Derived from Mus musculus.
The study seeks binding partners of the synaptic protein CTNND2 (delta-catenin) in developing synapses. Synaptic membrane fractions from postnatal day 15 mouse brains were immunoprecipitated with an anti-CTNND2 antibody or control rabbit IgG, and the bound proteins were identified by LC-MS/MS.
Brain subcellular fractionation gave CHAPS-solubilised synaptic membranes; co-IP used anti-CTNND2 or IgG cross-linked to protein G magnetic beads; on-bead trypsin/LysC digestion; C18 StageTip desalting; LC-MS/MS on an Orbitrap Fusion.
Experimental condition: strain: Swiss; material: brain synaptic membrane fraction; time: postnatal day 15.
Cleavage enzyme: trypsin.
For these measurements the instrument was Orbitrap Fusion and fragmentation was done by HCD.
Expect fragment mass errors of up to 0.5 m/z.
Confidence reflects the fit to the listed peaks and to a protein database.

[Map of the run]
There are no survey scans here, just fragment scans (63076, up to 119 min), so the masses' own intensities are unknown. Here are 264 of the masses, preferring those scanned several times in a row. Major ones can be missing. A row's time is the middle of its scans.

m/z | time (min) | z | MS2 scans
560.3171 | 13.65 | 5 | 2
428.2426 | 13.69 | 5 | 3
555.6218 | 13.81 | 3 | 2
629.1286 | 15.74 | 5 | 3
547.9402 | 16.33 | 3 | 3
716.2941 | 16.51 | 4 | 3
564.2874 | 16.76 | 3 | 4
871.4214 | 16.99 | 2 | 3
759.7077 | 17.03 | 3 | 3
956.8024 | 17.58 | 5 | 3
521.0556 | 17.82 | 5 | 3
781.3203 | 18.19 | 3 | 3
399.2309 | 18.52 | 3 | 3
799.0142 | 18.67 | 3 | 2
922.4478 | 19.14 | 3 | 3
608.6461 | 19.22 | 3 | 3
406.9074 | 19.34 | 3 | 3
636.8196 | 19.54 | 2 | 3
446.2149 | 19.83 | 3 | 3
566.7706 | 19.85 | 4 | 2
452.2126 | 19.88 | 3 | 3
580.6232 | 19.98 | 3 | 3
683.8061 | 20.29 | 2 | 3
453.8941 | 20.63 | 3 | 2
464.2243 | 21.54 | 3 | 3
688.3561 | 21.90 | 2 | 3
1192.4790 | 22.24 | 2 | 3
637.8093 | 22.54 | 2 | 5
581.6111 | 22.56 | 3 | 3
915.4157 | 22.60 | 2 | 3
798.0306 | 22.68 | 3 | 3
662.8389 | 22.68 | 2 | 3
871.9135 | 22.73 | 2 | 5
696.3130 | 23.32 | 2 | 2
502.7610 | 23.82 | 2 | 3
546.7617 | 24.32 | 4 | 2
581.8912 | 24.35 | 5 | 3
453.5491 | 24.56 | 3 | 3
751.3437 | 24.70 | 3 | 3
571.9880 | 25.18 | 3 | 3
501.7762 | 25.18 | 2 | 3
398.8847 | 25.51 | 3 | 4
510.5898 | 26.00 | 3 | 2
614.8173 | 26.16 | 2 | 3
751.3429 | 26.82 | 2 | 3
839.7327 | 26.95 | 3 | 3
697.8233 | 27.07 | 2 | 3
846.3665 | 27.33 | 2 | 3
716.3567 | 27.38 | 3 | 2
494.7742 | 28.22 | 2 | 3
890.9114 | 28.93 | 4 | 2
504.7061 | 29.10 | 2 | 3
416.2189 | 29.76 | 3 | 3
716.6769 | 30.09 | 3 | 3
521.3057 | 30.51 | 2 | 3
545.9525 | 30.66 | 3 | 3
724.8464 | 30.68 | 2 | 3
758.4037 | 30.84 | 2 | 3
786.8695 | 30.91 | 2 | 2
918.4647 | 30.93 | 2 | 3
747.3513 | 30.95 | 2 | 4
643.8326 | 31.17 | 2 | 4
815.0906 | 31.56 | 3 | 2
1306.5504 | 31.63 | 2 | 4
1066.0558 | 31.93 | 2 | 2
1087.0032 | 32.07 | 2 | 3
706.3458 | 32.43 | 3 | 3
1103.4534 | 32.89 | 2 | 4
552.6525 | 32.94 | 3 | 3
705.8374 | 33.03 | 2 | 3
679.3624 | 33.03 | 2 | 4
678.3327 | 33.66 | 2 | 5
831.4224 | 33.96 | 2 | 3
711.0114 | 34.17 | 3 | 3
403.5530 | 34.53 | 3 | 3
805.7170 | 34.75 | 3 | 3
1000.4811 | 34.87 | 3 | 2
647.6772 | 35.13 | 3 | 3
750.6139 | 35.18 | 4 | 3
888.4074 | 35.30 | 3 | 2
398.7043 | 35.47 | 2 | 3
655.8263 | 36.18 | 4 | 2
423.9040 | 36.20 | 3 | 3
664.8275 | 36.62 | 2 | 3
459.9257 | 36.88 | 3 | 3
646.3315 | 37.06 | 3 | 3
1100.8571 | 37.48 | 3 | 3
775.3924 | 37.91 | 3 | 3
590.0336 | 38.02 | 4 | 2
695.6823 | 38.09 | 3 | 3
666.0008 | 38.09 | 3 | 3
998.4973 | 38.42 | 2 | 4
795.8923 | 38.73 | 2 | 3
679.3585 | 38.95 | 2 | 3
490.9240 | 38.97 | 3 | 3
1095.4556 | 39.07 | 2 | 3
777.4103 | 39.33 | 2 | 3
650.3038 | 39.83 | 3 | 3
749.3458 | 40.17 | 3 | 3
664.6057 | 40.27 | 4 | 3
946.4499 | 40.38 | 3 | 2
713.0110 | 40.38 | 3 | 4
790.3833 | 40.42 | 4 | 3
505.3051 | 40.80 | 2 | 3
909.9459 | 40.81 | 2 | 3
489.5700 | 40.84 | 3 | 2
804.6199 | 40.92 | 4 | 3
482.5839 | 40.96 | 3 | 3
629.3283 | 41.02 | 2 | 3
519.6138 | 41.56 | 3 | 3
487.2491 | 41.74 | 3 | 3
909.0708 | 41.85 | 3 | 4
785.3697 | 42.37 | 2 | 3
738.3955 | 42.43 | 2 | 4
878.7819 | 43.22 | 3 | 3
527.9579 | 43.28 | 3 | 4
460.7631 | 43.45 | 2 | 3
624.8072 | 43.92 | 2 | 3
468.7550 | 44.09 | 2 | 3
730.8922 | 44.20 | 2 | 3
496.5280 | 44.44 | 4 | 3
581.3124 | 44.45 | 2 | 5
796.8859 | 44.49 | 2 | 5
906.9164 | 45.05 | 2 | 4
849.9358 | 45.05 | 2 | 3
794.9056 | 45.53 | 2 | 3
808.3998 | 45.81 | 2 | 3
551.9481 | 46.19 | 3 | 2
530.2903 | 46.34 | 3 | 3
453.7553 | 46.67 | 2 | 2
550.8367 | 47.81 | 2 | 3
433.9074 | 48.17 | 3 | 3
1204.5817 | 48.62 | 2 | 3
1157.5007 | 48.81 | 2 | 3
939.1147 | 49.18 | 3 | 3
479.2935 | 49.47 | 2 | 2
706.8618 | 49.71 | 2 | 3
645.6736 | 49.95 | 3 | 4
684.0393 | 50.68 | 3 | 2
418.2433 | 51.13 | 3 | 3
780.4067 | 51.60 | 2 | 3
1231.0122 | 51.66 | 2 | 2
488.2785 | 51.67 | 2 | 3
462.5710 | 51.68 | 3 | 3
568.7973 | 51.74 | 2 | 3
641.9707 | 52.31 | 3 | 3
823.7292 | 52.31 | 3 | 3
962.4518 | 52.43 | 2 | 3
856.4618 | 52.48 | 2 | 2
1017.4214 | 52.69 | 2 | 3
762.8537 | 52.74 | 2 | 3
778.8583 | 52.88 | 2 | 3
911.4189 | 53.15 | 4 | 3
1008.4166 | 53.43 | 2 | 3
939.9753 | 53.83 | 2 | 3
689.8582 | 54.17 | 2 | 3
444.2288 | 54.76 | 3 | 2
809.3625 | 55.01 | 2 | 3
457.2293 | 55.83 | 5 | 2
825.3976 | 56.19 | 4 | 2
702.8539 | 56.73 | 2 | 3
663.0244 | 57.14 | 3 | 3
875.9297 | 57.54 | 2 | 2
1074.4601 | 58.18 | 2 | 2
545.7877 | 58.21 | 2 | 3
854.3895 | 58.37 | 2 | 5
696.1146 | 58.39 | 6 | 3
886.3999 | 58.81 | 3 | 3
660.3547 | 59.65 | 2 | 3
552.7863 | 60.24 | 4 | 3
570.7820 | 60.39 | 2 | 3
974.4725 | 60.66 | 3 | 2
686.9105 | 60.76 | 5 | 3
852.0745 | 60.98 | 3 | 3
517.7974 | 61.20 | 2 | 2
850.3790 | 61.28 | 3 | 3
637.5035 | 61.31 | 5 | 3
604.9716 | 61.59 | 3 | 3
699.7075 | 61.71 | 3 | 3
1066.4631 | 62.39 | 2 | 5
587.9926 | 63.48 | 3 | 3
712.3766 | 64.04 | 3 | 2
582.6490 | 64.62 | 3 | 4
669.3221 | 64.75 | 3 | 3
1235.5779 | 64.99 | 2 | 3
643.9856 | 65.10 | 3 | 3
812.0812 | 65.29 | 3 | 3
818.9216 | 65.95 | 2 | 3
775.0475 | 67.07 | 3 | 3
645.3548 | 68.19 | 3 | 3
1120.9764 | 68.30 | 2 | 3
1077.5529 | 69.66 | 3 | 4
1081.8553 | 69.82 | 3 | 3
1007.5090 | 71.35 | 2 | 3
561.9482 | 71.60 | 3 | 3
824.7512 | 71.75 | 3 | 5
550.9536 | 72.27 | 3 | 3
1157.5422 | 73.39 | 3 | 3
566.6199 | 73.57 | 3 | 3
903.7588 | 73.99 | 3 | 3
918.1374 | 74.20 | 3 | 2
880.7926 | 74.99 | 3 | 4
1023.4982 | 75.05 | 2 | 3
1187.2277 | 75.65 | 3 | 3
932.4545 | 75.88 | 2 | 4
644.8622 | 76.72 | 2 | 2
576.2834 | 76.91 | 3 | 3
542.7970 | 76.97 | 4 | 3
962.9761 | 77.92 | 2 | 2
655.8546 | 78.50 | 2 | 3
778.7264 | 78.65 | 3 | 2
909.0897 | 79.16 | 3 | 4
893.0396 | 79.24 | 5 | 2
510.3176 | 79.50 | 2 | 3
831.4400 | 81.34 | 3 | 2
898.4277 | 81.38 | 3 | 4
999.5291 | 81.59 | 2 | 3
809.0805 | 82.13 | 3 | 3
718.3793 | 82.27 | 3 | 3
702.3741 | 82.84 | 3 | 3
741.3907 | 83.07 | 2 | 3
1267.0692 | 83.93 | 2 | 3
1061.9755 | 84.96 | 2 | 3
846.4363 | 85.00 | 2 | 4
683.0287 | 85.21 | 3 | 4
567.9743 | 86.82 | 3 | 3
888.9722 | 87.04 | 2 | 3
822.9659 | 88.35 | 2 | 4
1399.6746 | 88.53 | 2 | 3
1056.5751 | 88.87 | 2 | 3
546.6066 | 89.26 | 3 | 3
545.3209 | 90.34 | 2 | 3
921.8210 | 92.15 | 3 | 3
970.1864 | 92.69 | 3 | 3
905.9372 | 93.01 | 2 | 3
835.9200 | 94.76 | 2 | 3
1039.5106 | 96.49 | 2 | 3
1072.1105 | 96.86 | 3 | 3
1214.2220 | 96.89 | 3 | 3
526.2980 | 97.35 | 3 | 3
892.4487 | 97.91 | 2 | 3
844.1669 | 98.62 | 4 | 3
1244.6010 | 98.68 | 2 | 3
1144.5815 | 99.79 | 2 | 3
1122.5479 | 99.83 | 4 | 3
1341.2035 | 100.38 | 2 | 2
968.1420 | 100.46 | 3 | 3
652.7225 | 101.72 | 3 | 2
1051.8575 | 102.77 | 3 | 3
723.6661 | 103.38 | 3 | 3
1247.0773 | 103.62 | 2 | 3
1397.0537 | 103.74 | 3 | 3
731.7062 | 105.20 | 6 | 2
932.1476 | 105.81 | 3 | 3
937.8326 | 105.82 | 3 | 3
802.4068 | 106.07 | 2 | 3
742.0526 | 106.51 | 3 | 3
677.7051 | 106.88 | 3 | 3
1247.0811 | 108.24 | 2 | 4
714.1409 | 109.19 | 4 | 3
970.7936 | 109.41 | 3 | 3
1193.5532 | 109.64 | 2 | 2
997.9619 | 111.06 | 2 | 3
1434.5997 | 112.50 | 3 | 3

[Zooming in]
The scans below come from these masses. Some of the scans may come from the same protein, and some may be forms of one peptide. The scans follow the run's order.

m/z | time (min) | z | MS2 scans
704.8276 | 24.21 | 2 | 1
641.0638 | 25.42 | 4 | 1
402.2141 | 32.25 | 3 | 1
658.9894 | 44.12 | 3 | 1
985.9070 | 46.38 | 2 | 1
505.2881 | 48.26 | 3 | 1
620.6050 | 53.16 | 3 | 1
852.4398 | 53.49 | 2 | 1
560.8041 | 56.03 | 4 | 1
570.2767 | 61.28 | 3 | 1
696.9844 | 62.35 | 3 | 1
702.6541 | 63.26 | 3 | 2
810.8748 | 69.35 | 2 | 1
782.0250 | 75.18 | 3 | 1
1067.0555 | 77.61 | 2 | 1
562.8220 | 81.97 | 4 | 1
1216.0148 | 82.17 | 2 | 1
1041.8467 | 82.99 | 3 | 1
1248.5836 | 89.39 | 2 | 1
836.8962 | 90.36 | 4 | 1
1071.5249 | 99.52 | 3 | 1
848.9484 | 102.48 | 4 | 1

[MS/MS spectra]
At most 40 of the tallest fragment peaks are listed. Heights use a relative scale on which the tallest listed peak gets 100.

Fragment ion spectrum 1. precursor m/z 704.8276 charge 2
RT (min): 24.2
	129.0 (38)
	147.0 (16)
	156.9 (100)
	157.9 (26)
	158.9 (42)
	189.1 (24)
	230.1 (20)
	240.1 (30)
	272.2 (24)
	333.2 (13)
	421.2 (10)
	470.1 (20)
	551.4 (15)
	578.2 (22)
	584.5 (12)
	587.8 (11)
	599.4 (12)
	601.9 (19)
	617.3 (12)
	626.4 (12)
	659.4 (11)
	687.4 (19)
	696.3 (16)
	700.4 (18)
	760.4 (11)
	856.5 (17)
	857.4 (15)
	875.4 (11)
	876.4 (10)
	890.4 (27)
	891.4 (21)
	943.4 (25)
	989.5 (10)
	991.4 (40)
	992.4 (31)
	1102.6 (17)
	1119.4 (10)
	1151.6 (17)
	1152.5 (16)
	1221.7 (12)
Top candidate: STTQTWSFHEGK
ID confidence: 99%
Could also be: none
Fragment annotation: 147.0 -> y1, 333.2 -> y3, 470.1 -> y4, 617.3 -> y5, 890.4 -> y7, 991.4 -> y8, 1119.4 -> y9, 189.1 -> b2, 129.0 -> y1-H2O, 551.4 -> y9-H2O(2+), 601.9 -> y10-H2O(2+), 272.2 -> b3-H2O, 687.4 -> b6-H2O or y6-NH3, 158.9 -> Imm-W, 992.4 -> y8+i

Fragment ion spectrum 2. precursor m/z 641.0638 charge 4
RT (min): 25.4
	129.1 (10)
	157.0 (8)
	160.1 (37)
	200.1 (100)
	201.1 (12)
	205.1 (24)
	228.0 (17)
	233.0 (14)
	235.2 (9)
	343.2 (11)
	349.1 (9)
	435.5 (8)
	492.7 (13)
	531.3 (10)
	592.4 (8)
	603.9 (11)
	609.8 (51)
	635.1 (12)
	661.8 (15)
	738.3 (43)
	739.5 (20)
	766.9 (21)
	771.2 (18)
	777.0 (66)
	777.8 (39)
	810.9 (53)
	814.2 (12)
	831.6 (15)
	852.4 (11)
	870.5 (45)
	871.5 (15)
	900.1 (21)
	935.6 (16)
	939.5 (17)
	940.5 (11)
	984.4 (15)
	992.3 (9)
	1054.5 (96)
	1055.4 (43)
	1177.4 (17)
Top candidate: MTGTGMLAHEGSAVPHNPNKPSATR
ID confidence: 99%
Could also be: none
Fragment annotation: 531.3 -> y5, 870.5 -> y8, 984.4 -> y9, 609.8 -> y11(2+), 738.3 -> y14(2+), 766.9 -> y15(2+), 831.6 -> y16(2+), 900.1 -> y17(2+), 935.6 -> y18(2+), 992.3 -> y19(2+), 661.8 -> y19(3+), 777.0 -> y23(3+), 810.9 -> y24(3+), 233.0 -> b2, 635.1 -> b19(3+), 157.0 -> y1-H2O, 852.4 -> y8-H2O, 205.1 -> a2, 492.7 -> y9(2+) or y14(3+), 871.5 -> y8+i

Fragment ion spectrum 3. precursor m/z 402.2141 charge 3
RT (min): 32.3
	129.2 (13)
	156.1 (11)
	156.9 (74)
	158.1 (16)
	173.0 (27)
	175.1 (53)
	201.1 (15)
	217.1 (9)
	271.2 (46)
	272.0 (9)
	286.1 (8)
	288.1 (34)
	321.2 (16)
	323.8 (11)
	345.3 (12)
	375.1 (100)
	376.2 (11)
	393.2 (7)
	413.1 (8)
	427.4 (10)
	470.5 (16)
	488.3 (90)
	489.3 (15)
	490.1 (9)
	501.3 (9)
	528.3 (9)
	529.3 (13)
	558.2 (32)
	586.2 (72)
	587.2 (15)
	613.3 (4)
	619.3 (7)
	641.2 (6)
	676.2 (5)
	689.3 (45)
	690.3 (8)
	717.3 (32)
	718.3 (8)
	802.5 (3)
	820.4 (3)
Top candidate: MRPGSGMLSIR
ID confidence: 99%
Could also be: none
Fragment annotation: 175.1 -> y1, 375.1 -> y3, 488.3 -> y4, 619.3 -> y5, 676.2 -> y6, 820.4 -> y8, 529.3 -> b5, 586.2 -> b6, 717.3 -> b7, 802.5 -> y8-H2O, 528.3 -> y10-H2O(2+), 271.2 -> y2-NH3 or b2-NH3, 288.1 -> y2 or b2, 376.2 -> y3+i, 489.3 -> y4+i, 587.2 -> b6+i, 718.3 -> b7+i

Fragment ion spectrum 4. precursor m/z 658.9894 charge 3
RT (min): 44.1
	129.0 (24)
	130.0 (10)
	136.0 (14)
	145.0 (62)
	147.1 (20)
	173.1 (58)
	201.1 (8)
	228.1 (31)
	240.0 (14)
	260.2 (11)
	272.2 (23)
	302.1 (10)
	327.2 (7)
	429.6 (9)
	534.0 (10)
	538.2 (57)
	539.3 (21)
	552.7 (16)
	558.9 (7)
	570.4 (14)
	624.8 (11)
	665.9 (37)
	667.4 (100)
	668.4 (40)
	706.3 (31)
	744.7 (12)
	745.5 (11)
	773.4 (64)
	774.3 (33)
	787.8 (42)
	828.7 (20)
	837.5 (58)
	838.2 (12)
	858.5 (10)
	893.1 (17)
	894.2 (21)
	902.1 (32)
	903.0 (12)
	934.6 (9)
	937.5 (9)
Top candidate: TAEQGGTPTRYYFENLK
ID confidence: 99%
Could also be: none
Fragment annotation: 147.1 -> y1, 260.2 -> y2, 665.9 -> y10(2+), 744.7 -> y12(2+), 773.4 -> y13(2+), 837.5 -> y14(2+), 558.9 -> y14(3+), 902.1 -> y15(2+), 937.5 -> y16(2+), 173.1 -> b2, 302.1 -> b3, 858.5 -> b15(2+), 129.0 -> y1-H2O, 828.7 -> y14-H2O(2+), 893.1 -> y15-H2O(2+), 145.0 -> a2, 136.0 -> Imm-Y

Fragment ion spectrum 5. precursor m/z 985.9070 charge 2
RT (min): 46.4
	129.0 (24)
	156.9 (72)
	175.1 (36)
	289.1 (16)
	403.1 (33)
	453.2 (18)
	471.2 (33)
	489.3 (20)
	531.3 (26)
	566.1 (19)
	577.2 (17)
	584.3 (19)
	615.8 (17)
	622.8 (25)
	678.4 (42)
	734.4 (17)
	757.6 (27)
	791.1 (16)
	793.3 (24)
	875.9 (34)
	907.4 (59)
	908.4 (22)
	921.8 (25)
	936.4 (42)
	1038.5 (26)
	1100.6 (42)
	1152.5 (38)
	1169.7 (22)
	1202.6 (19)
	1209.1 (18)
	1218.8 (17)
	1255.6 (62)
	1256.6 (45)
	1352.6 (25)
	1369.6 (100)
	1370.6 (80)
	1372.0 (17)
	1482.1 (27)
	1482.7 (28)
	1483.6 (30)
Top candidate: GAGSSEINCNMNDFQNNR
ID confidence: 99%
Could also be: none
Fragment annotation: 175.1 -> y1, 289.1 -> y2, 403.1 -> y3, 531.3 -> y4, 678.4 -> y5, 793.3 -> y6, 907.4 -> y7, 1038.5 -> y8, 1152.5 -> y9, 577.2 -> y9(2+), 1255.6 -> y10, 1369.6 -> y11, 1482.7 -> y12, 921.8 -> y16(2+), 129.0 -> b2, 489.3 -> b6, 1352.6 -> y11-NH3, 471.2 -> b6-H2O, 584.3 -> b7-H2O, 908.4 -> y7+i, 1256.6 -> y10+i, 1370.6 -> y11+i, 1483.6 -> y12+i

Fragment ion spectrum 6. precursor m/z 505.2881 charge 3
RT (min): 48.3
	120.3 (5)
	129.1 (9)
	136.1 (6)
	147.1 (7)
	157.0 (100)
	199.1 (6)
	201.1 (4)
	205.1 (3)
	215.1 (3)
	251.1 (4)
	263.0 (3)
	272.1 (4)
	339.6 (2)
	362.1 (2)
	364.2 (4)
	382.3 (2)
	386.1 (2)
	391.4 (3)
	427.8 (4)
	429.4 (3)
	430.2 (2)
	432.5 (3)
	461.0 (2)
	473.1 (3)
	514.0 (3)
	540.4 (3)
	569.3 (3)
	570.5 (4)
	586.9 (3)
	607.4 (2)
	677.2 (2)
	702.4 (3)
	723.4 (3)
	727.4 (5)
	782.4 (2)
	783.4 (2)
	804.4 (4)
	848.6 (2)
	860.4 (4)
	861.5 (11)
Top candidate: DLLHQAIGPHLTAK
ID confidence: 90%
Could also be: none
Fragment annotation: 147.1 -> y1, 432.5 -> y4, 569.3 -> y5, 723.4 -> y7, 586.9 -> y11(2+), 607.4 -> b5, 848.6 -> b8, 129.1 -> y1-H2O

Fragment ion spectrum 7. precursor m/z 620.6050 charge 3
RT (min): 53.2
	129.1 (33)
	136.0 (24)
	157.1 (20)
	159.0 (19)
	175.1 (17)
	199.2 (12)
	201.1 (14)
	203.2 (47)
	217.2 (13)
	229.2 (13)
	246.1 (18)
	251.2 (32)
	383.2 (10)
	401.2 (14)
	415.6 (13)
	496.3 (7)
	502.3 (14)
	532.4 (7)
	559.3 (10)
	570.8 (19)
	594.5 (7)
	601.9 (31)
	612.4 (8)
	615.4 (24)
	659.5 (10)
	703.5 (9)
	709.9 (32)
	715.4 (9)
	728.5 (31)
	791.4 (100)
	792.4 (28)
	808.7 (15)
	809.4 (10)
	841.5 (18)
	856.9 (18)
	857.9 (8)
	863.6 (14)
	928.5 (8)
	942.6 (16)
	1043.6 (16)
Top candidate: FMYTDWADRDSPEAR
ID confidence: 99%
Could also be: none
Fragment annotation: 175.1 -> y1, 246.1 -> y2, 559.3 -> y5, 415.6 -> y7(2+), 601.9 -> y10(2+), 659.5 -> y11(2+), 709.9 -> y12(2+), 791.4 -> y13(2+), 856.9 -> y14(2+), 157.1 -> y1-H2O, 229.2 -> y2-NH3, 928.5 -> y8-NH3, 251.2 -> a2, 136.0 -> Imm-Y, 159.0 -> Imm-W

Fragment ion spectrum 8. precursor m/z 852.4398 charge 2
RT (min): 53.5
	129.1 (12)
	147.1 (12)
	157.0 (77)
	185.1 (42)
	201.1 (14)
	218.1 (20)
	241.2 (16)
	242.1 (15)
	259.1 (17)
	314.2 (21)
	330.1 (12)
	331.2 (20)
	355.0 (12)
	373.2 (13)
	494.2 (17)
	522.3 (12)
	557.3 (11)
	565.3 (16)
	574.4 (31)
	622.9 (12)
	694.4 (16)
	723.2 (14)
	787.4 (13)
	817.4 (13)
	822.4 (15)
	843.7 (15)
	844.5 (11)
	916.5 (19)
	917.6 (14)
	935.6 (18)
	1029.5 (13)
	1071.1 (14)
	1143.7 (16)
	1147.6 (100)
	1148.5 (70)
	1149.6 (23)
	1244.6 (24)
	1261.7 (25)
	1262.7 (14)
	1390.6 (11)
Top candidate: STASLTNLEHQIYAR
ID confidence: 90%
Could also be: none
Fragment annotation: 522.3 -> y4, 787.4 -> y6, 916.5 -> y7, 1029.5 -> y8, 1143.7 -> y9, 1244.6 -> y10, 622.9 -> y10(2+), 723.2 -> y12(2+), 157.0 -> y1-H2O, 843.7 -> prec-H2O(2+)

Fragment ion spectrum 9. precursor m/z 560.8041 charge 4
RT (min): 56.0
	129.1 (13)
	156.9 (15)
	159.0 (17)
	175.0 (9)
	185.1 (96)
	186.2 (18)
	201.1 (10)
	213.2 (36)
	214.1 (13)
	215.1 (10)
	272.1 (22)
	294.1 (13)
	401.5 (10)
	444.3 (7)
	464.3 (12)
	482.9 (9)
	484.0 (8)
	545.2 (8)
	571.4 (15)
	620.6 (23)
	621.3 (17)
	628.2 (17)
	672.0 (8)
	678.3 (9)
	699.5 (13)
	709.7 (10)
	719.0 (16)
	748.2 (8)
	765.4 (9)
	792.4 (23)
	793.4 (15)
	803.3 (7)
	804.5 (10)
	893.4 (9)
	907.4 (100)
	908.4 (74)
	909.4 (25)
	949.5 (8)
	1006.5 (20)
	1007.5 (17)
Top candidate: IDNFSKVPVVFTQHGVAEPR
ID confidence: 90%
Could also be: none
Fragment annotation: 175.0 -> y1, 272.1 -> y2, 628.2 -> y6, 765.4 -> y7, 893.4 -> y8, 621.3 -> y11(2+), 719.0 -> y13(2+), 949.5 -> y17(2+), 1006.5 -> y18(2+), 804.5 -> b7, 748.2 -> y7-NH3, 201.1 -> a2 or y3(2+), 571.4 -> y5 or y10(2+)

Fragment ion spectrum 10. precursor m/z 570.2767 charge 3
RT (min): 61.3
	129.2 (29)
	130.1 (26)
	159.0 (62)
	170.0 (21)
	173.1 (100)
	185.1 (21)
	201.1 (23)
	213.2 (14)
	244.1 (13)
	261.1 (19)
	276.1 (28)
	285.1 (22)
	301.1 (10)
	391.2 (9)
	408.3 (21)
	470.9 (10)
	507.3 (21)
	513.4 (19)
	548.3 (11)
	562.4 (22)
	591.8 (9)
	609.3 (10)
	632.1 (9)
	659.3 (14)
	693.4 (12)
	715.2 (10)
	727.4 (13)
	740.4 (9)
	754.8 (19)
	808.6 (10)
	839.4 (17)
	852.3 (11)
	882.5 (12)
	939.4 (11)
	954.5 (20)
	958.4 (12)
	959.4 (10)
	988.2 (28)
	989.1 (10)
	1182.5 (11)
Top candidate: SINLVSHSMMAFDTR
ID confidence: 99%
Could also be: none
Fragment annotation: 276.1 -> y2, 391.2 -> y3, 609.3 -> y5, 740.4 -> y6, 958.4 -> y8, 548.3 -> y9(2+), 1182.5 -> y10, 591.8 -> y10(2+), 754.8 -> y13(2+), 201.1 -> b2, 470.9 -> y8-H2O(2+), 173.1 -> a2

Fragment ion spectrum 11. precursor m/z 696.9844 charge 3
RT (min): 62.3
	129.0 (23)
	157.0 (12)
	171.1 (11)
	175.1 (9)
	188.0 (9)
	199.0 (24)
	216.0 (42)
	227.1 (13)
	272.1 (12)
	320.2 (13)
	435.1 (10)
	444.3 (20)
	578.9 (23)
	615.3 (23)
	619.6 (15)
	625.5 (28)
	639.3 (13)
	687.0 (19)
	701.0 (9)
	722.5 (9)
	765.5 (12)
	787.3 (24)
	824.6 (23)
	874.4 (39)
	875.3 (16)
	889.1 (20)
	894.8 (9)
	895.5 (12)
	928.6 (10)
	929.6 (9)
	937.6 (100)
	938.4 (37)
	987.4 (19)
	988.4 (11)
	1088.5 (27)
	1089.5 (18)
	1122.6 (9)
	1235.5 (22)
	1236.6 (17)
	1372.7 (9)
Top candidate: TNPEGFAHFTLSGDYYNR
ID confidence: 99%
Could also be: none
Fragment annotation: 175.1 -> y1, 227.1 -> y3(2+), 615.3 -> y4, 787.3 -> y6, 874.4 -> y7, 987.4 -> y8, 1088.5 -> y9, 1235.5 -> y10, 1372.7 -> y11, 687.0 -> y11(2+), 722.5 -> y12(2+), 824.6 -> y14(2+), 889.1 -> y15(2+), 937.6 -> y16(2+), 625.5 -> y16(3+), 216.0 -> b2, 272.1 -> y2-NH3, 928.6 -> y16-H2O(2+), 199.0 -> b2-NH3, 188.0 -> a2, 875.3 -> y7+i, 988.4 -> y8+i, 1089.5 -> y9+i, 1236.6 -> y10+i

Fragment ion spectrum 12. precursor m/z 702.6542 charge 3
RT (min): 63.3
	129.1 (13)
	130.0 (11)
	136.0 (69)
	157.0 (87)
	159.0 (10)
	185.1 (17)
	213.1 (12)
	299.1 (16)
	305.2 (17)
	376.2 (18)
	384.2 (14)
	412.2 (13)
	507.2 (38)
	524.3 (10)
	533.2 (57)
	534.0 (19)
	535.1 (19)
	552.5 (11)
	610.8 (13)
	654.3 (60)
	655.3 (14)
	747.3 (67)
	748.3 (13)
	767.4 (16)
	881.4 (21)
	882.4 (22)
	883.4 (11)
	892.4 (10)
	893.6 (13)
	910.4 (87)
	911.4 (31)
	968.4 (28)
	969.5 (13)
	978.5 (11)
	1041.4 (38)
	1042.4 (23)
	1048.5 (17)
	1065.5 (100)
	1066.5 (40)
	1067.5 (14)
Top candidate: KENYPDYMPSNIFSDSAK
ID confidence: 99%
Could also be: none
Fragment annotation: 305.2 -> y3, 507.2 -> y5, 654.3 -> y6, 767.4 -> y7, 384.2 -> y7(2+), 881.4 -> y8, 968.4 -> y9, 1065.5 -> y10, 533.2 -> y10(2+), 747.3 -> b6, 910.4 -> b7, 1041.4 -> b8, 129.1 -> y1-H2O, 1048.5 -> y10-NH3, 524.3 -> y10-H2O(2+), 882.4 -> a7, 892.4 -> b7-H2O or b15-H2O(2+), 136.0 -> Imm-Y, 655.3 -> y6+i, 748.3 -> b6+i, 911.4 -> b7+i, 969.5 -> y9+i, 1042.4 -> b8+i, 1066.5 -> y10+i

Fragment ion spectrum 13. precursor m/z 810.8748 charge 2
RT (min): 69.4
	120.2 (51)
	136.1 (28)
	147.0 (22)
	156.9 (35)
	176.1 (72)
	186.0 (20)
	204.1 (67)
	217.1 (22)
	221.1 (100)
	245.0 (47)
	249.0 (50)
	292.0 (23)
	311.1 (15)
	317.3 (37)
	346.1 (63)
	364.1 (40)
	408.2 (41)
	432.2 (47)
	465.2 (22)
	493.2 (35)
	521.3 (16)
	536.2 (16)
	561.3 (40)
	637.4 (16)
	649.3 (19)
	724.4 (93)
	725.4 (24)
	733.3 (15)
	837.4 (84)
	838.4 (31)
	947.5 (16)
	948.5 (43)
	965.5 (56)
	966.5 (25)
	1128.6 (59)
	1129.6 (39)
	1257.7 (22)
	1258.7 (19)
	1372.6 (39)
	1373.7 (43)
Top candidate: FTDEYQLYEDIGK
ID confidence: 99%
Could also be: none
Fragment annotation: 147.0 -> y1, 204.1 -> y2, 317.3 -> y3, 432.2 -> y4, 561.3 -> y5, 724.4 -> y6, 837.4 -> y7, 965.5 -> y8, 1128.6 -> y9, 1257.7 -> y10, 1372.6 -> y11, 249.0 -> b2, 364.1 -> b3, 493.2 -> b4, 186.0 -> y2-H2O, 947.5 -> y8-H2O, 948.5 -> y8-NH3, 346.1 -> b3-H2O, 221.1 -> a2, 465.2 -> a4, 136.1 -> Imm-Y, 725.4 -> y6+i, 838.4 -> y7+i, 966.5 -> y8+i, 1129.6 -> y9+i, 1258.7 -> y10+i

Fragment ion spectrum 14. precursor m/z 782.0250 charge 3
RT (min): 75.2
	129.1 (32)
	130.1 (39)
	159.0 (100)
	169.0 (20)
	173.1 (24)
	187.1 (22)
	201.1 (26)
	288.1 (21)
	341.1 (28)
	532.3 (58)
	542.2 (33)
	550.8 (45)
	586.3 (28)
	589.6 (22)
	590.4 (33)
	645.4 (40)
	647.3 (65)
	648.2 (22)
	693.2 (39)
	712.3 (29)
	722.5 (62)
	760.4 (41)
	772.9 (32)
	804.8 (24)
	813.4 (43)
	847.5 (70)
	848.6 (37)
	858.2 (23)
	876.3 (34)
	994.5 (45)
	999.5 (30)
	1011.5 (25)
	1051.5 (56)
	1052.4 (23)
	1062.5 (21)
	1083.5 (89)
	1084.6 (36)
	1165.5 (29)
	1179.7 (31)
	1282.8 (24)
Top candidate: GIHPEGMPGWCQGFSLDGGSGVR
ID confidence: 90%
Could also be: none
Fragment annotation: 532.3 -> y6, 647.3 -> y7, 760.4 -> y8, 847.5 -> y9, 994.5 -> y10, 1051.5 -> y11, 1179.7 -> y12, 590.4 -> y12(2+), 722.5 -> b7, 876.3 -> b9, 1062.5 -> b10, 1165.5 -> b11, 159.0 -> Imm-W, 648.2 -> y7+i, 848.6 -> y9+i, 1052.4 -> y11+i

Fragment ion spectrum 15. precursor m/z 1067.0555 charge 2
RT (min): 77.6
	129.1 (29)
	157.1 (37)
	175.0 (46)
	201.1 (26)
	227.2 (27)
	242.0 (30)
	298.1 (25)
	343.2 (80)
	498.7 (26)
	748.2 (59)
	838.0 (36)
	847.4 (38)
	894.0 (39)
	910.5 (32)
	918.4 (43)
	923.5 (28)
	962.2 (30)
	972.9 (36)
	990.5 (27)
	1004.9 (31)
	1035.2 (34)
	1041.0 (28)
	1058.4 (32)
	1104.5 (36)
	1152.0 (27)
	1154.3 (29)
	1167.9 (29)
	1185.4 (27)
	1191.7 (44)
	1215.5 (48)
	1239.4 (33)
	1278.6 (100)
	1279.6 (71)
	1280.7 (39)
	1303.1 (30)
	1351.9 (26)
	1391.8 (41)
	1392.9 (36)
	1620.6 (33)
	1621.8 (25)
Top candidate: AIIQSGTALSSWAVNYQPAR
ID confidence: 99%
Could also be: none
Fragment annotation: 175.0 -> y1, 343.2 -> y3, 748.2 -> y6, 847.4 -> y7, 918.4 -> y8, 1104.5 -> y9, 1191.7 -> y10, 1278.6 -> y11, 1391.8 -> y12, 1620.6 -> y15, 298.1 -> b3, 1215.5 -> b12, 157.1 -> a2, 1058.4 -> prec-H2O(2+), 1279.6 -> y11+i, 1392.9 -> y12+i

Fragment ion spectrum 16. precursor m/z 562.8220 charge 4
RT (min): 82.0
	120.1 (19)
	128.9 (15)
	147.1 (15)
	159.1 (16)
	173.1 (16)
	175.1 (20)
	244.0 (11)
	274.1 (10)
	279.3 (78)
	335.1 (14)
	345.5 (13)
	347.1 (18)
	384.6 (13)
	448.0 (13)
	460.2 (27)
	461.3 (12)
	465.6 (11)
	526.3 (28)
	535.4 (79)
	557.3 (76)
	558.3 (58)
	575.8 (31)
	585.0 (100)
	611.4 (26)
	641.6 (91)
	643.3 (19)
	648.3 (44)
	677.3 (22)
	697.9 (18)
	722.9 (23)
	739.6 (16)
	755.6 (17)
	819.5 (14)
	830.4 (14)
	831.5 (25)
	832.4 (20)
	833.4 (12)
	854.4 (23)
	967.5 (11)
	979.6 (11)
Top candidate: RRLDINITSVLIDQYISTK
ID confidence: 99%
Could also be: none
Fragment annotation: 147.1 -> y1, 335.1 -> y3, 611.4 -> y5, 739.6 -> y6, 854.4 -> y7, 967.5 -> y8, 535.4 -> b9(2+), 585.0 -> b10(2+), 641.6 -> b11(2+), 697.9 -> b12(2+), 755.6 -> b13(2+), 819.5 -> b14(2+), 526.3 -> b9-H2O(2+)

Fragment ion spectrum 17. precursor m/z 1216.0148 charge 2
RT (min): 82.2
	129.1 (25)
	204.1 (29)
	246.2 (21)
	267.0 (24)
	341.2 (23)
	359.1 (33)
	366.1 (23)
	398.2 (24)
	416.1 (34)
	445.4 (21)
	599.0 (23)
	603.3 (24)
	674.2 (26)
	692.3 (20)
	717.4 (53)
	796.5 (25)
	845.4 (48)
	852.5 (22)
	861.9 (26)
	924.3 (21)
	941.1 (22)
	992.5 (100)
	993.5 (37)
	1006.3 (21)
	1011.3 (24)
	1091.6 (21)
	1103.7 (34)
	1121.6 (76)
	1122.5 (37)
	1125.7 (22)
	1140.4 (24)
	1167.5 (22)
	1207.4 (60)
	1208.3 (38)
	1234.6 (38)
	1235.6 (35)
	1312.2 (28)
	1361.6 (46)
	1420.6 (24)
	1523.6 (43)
Top candidate: GGGEDFEDTCGELEFQNDEIVK
ID confidence: 99%
Could also be: none
Fragment annotation: 246.2 -> y2, 359.1 -> y3, 603.3 -> y5, 717.4 -> y6, 845.4 -> y7, 992.5 -> y8, 1121.6 -> y9, 1234.6 -> y10, 1420.6 -> y12, 1523.6 -> y13, 416.1 -> b5, 692.3 -> b7, 1011.3 -> b10, 129.1 -> y1-H2O, 341.2 -> y3-H2O, 398.2 -> b5-H2O, 674.2 -> b7-H2O, 1207.4 -> prec-H2O(2+), 993.5 -> y8+i, 1122.5 -> y9+i, 1235.6 -> y10+i

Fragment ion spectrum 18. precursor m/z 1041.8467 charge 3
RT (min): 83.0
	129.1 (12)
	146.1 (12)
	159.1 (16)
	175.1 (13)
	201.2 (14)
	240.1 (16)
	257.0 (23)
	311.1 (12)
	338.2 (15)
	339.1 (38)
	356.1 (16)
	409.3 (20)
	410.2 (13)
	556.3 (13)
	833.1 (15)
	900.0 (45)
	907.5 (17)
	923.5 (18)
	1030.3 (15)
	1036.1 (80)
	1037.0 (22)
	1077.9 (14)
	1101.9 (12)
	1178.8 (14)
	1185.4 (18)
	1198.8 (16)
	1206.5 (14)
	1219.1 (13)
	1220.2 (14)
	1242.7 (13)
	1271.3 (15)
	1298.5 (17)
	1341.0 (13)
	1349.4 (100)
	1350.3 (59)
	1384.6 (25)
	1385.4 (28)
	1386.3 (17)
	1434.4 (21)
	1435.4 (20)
Top candidate: QQVAPMDDETGKELVLALYDYQEKSPR
ID confidence: 90%
Could also be: none
Fragment annotation: 175.1 -> y1, 907.5 -> y7, 1185.4 -> y9, 1298.5 -> y10, 1349.4 -> y23(2+), 900.0 -> y23(3+), 1384.6 -> y24(2+), 923.5 -> y24(3+), 1434.4 -> y25(2+), 257.0 -> b2, 129.1 -> b2(2+), 356.1 -> b3, 240.1 -> b2-NH3, 338.2 -> b3-H2O, 339.1 -> b3-NH3, 409.3 -> b4-H2O, 1036.1 -> prec-H2O(3+)

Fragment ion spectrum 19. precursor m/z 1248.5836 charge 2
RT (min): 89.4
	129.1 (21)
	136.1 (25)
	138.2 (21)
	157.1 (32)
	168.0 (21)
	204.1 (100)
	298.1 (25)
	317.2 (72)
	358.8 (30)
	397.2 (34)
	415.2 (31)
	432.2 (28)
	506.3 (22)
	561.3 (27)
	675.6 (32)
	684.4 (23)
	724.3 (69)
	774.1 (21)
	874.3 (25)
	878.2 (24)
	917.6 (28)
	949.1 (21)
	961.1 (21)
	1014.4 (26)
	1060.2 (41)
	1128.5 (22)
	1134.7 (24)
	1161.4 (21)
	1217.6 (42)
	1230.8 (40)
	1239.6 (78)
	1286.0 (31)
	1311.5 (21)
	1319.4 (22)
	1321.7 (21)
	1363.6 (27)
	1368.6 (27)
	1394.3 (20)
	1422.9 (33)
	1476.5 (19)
Compared with scan 13, this peptide measures about 875.42 Da heavier. The peaks in common include that scan's y2, y3, y4, y5, y6 and y9. Shifted by that mass: scan 13's b4 to 1368.6 (b12 here).
Top candidate: [Acetyl]-ATTVTCTRFTDEYQLYEDIGK
ID confidence: 90%
Could also be: none
Fragment annotation: 204.1 -> y2, 317.2 -> y3, 432.2 -> y4, 561.3 -> y5, 724.3 -> y6, 1128.5 -> y9, 415.2 -> b4, 1368.6 -> b12, 129.1 -> y1-H2O, 298.1 -> b3-H2O, 397.2 -> b4-H2O, 136.1 -> Imm-Y

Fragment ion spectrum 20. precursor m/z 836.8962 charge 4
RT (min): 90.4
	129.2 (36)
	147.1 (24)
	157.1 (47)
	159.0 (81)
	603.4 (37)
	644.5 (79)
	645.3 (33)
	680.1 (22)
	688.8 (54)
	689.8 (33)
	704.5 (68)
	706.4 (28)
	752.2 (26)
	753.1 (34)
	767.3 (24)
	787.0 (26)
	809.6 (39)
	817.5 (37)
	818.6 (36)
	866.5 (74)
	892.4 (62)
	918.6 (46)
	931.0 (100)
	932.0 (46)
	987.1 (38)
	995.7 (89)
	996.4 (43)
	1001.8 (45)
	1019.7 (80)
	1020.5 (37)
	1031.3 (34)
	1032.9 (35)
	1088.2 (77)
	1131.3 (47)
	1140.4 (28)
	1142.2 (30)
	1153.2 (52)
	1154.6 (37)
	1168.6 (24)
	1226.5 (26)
Top candidate: KASAFNSWFENAEEDLTDPVRCNSLEEIK picked at isotope +2
ID confidence: 85%
Could also be: none
Fragment annotation: 147.1 -> y1, 644.5 -> y11(2+), 752.2 -> y13(2+), 866.5 -> y15(2+), 931.0 -> y16(2+), 995.7 -> y17(2+), 1031.3 -> y18(2+), 1088.2 -> y19(2+), 1226.5 -> y21(2+), 706.4 -> b7, 892.4 -> b8, 1168.6 -> b10, 129.2 -> y1-H2O, 1140.4 -> a10, 1019.7 -> y26(3+) or b18-H2O(2+), 159.0 -> Imm-W

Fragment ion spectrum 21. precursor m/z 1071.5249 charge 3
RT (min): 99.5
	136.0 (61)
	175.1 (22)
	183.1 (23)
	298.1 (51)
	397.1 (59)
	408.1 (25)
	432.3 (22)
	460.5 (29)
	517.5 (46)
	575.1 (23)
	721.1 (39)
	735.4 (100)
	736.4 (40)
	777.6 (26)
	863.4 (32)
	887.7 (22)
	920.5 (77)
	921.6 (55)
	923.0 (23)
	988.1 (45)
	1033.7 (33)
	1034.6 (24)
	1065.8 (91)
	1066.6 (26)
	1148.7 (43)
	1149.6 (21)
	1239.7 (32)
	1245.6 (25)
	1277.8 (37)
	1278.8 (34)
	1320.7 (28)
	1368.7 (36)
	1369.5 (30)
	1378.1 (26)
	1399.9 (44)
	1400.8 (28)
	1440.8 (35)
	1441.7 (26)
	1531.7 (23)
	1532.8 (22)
Against scan 19, the neutral mass is about 716.40 Da heavier. Shared peaks include scan 19's b12. Moved by the same mass: that scan's y2 to 920.5 (y9 here), y3 to 1033.7 (y10 here), y4 to 1148.7 (y11 here), y5 to 1277.8 (y12 here), y6 to 1440.8 (y13 here).
Top candidate: [Acetyl]-ATTVTCTRFTDEYQLYEDIGKGAFSVVR
ID confidence: 99%
Could also be: none
Fragment annotation: 175.1 -> y1, 460.5 -> y4, 735.4 -> y7, 863.4 -> y8, 432.3 -> y8(2+), 920.5 -> y9, 1033.7 -> y10, 517.5 -> y10(2+), 1148.7 -> y11, 575.1 -> y11(2+), 1277.8 -> y12, 1440.8 -> y13, 721.1 -> y13(2+), 777.6 -> y14(2+), 923.0 -> y16(2+), 1399.9 -> y24(2+), 1368.7 -> b12, 1531.7 -> b13, 1239.7 -> b11 or b21(2+), 1065.8 -> prec-H2O(3+), 136.0 -> Imm-Y, 736.4 -> y7+i, 921.6 -> y9+i, 1034.6 -> y10+i, 1149.6 -> y11+i, 1278.8 -> y12+i, 1441.7 -> y13+i, 1532.8 -> b13+i

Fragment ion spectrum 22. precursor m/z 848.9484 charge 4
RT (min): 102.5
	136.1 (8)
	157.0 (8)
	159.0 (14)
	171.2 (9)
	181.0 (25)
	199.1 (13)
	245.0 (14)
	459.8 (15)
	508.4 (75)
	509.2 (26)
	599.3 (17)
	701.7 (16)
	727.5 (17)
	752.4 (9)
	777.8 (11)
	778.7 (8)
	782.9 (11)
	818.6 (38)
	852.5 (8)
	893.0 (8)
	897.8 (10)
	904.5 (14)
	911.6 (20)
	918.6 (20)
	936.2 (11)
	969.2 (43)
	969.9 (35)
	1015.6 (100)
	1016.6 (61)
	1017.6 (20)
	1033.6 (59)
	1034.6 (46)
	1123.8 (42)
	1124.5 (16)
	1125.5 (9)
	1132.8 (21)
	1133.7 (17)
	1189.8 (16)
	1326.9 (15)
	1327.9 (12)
Top candidate: LRTEVKPMMSLDYAWDEPTLPPFITLTVK picked at isotope +1
ID confidence: 90%
Could also be: none
Fragment annotation: 918.6 -> y8, 459.8 -> y8(2+), 1015.6 -> y9, 508.4 -> y9(2+), 1326.9 -> y12, 599.3 -> b5, 727.5 -> b6, 701.7 -> b12(2+), 782.9 -> b13(2+), 818.6 -> b14(2+), 911.6 -> b15(2+), 969.2 -> b16(2+), 1033.6 -> b17(2+), 1132.8 -> b19(2+), 1123.8 -> b19-H2O(2+), 136.1 -> Imm-Y, 159.0 -> Imm-W, 1016.6 -> y9+i, 1327.9 -> y12+i

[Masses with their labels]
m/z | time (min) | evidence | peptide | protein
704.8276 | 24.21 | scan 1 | STTQTWSFHEGK | Vps13d
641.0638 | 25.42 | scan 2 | MTGTGMLAHEGSAVPHNPNKPSATR | Vps13d
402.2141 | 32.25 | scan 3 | MRPGSGMLSIR | Vps13d
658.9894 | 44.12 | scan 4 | TAEQGGTPTRYYFENLK | Vps13d
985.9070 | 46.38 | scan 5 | GAGSSEINCNMNDFQNNR | Vps13d
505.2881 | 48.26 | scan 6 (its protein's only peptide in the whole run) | DLLHQAIGPHLTAK | Tnfaip8l1 (rests on one peptide)
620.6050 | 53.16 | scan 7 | FMYTDWADRDSPEAR | Nlgn4l
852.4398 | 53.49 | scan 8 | STASLTNLEHQIYAR | Vps13d
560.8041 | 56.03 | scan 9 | IDNFSKVPVVFTQHGVAEPR | Vps13d
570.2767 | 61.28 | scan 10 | SINLVSHSMMAFDTR | Vps13d
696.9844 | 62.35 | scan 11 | TNPEGFAHFTLSGDYYNR | Vps13d
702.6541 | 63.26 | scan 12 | KENYPDYMPSNIFSDSAK | Vps13d
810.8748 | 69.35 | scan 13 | FTDEYQLYEDIGK | Camk2b
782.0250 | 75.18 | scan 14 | GIHPEGMPGWCQGFSLDGGSGVR | Vps13d
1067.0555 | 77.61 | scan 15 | AIIQSGTALSSWAVNYQPAR | Nlgn4l
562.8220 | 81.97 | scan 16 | RRLDINITSVLIDQYISTK | Vps13d
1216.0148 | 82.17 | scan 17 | GGGEDFEDTCGELEFQNDEIVK | Slc8a1
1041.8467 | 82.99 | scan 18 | QQVAPMDDETGKELVLALYDYQEKSPR | Sptan1
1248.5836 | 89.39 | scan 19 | [Acetyl]-ATTVTCTRFTDEYQLYEDIGK | Camk2b
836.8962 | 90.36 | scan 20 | KASAFNSWFENAEEDLTDPVRCNSLEEIK picked at isotope +2 | Sptan1
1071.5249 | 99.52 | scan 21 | [Acetyl]-ATTVTCTRFTDEYQLYEDIGKGAFSVVR | Camk2b
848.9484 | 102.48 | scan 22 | LRTEVKPMMSLDYAWDEPTLPPFITLTVK picked at isotope +1 | Vps13d

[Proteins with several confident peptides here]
- Scans 1, 2, 3, 4, 5, 8, 9, 10, 11, 12, 14, 16 and 22: 13 peptides of Vacuolar protein sorting 13D (Vps13d, B1ART2). These scans cover residues 2332-2346, 2743-2760, 2799-2817, 2862-2876, 3152-3169, 3342-3364, 3520-3586, 3651-3675, 3709-3720, 3770-3780 and 3975-3991 of its 4390 residues.
- Scans 7 and 15: 2 peptides of Neuroligin 4-like (Nlgn4l, B0F2B4). These scans cover residues 285-304 and 473-487 of its 945 residues.
- Scans 13, 19 and 21: 3 peptides of Calcium/calmodulin-dependent protein kinase type II subunit beta (Camk2b, P28652). These scans cover residues 2-29 of its 542 residues.
- Scans 18 and 20: 2 peptides of Spectrin alpha chain, non-erythrocytic 1 (Sptan1, P16546). These scans cover residues 958-984 and 2099-2127 of its 2472 residues.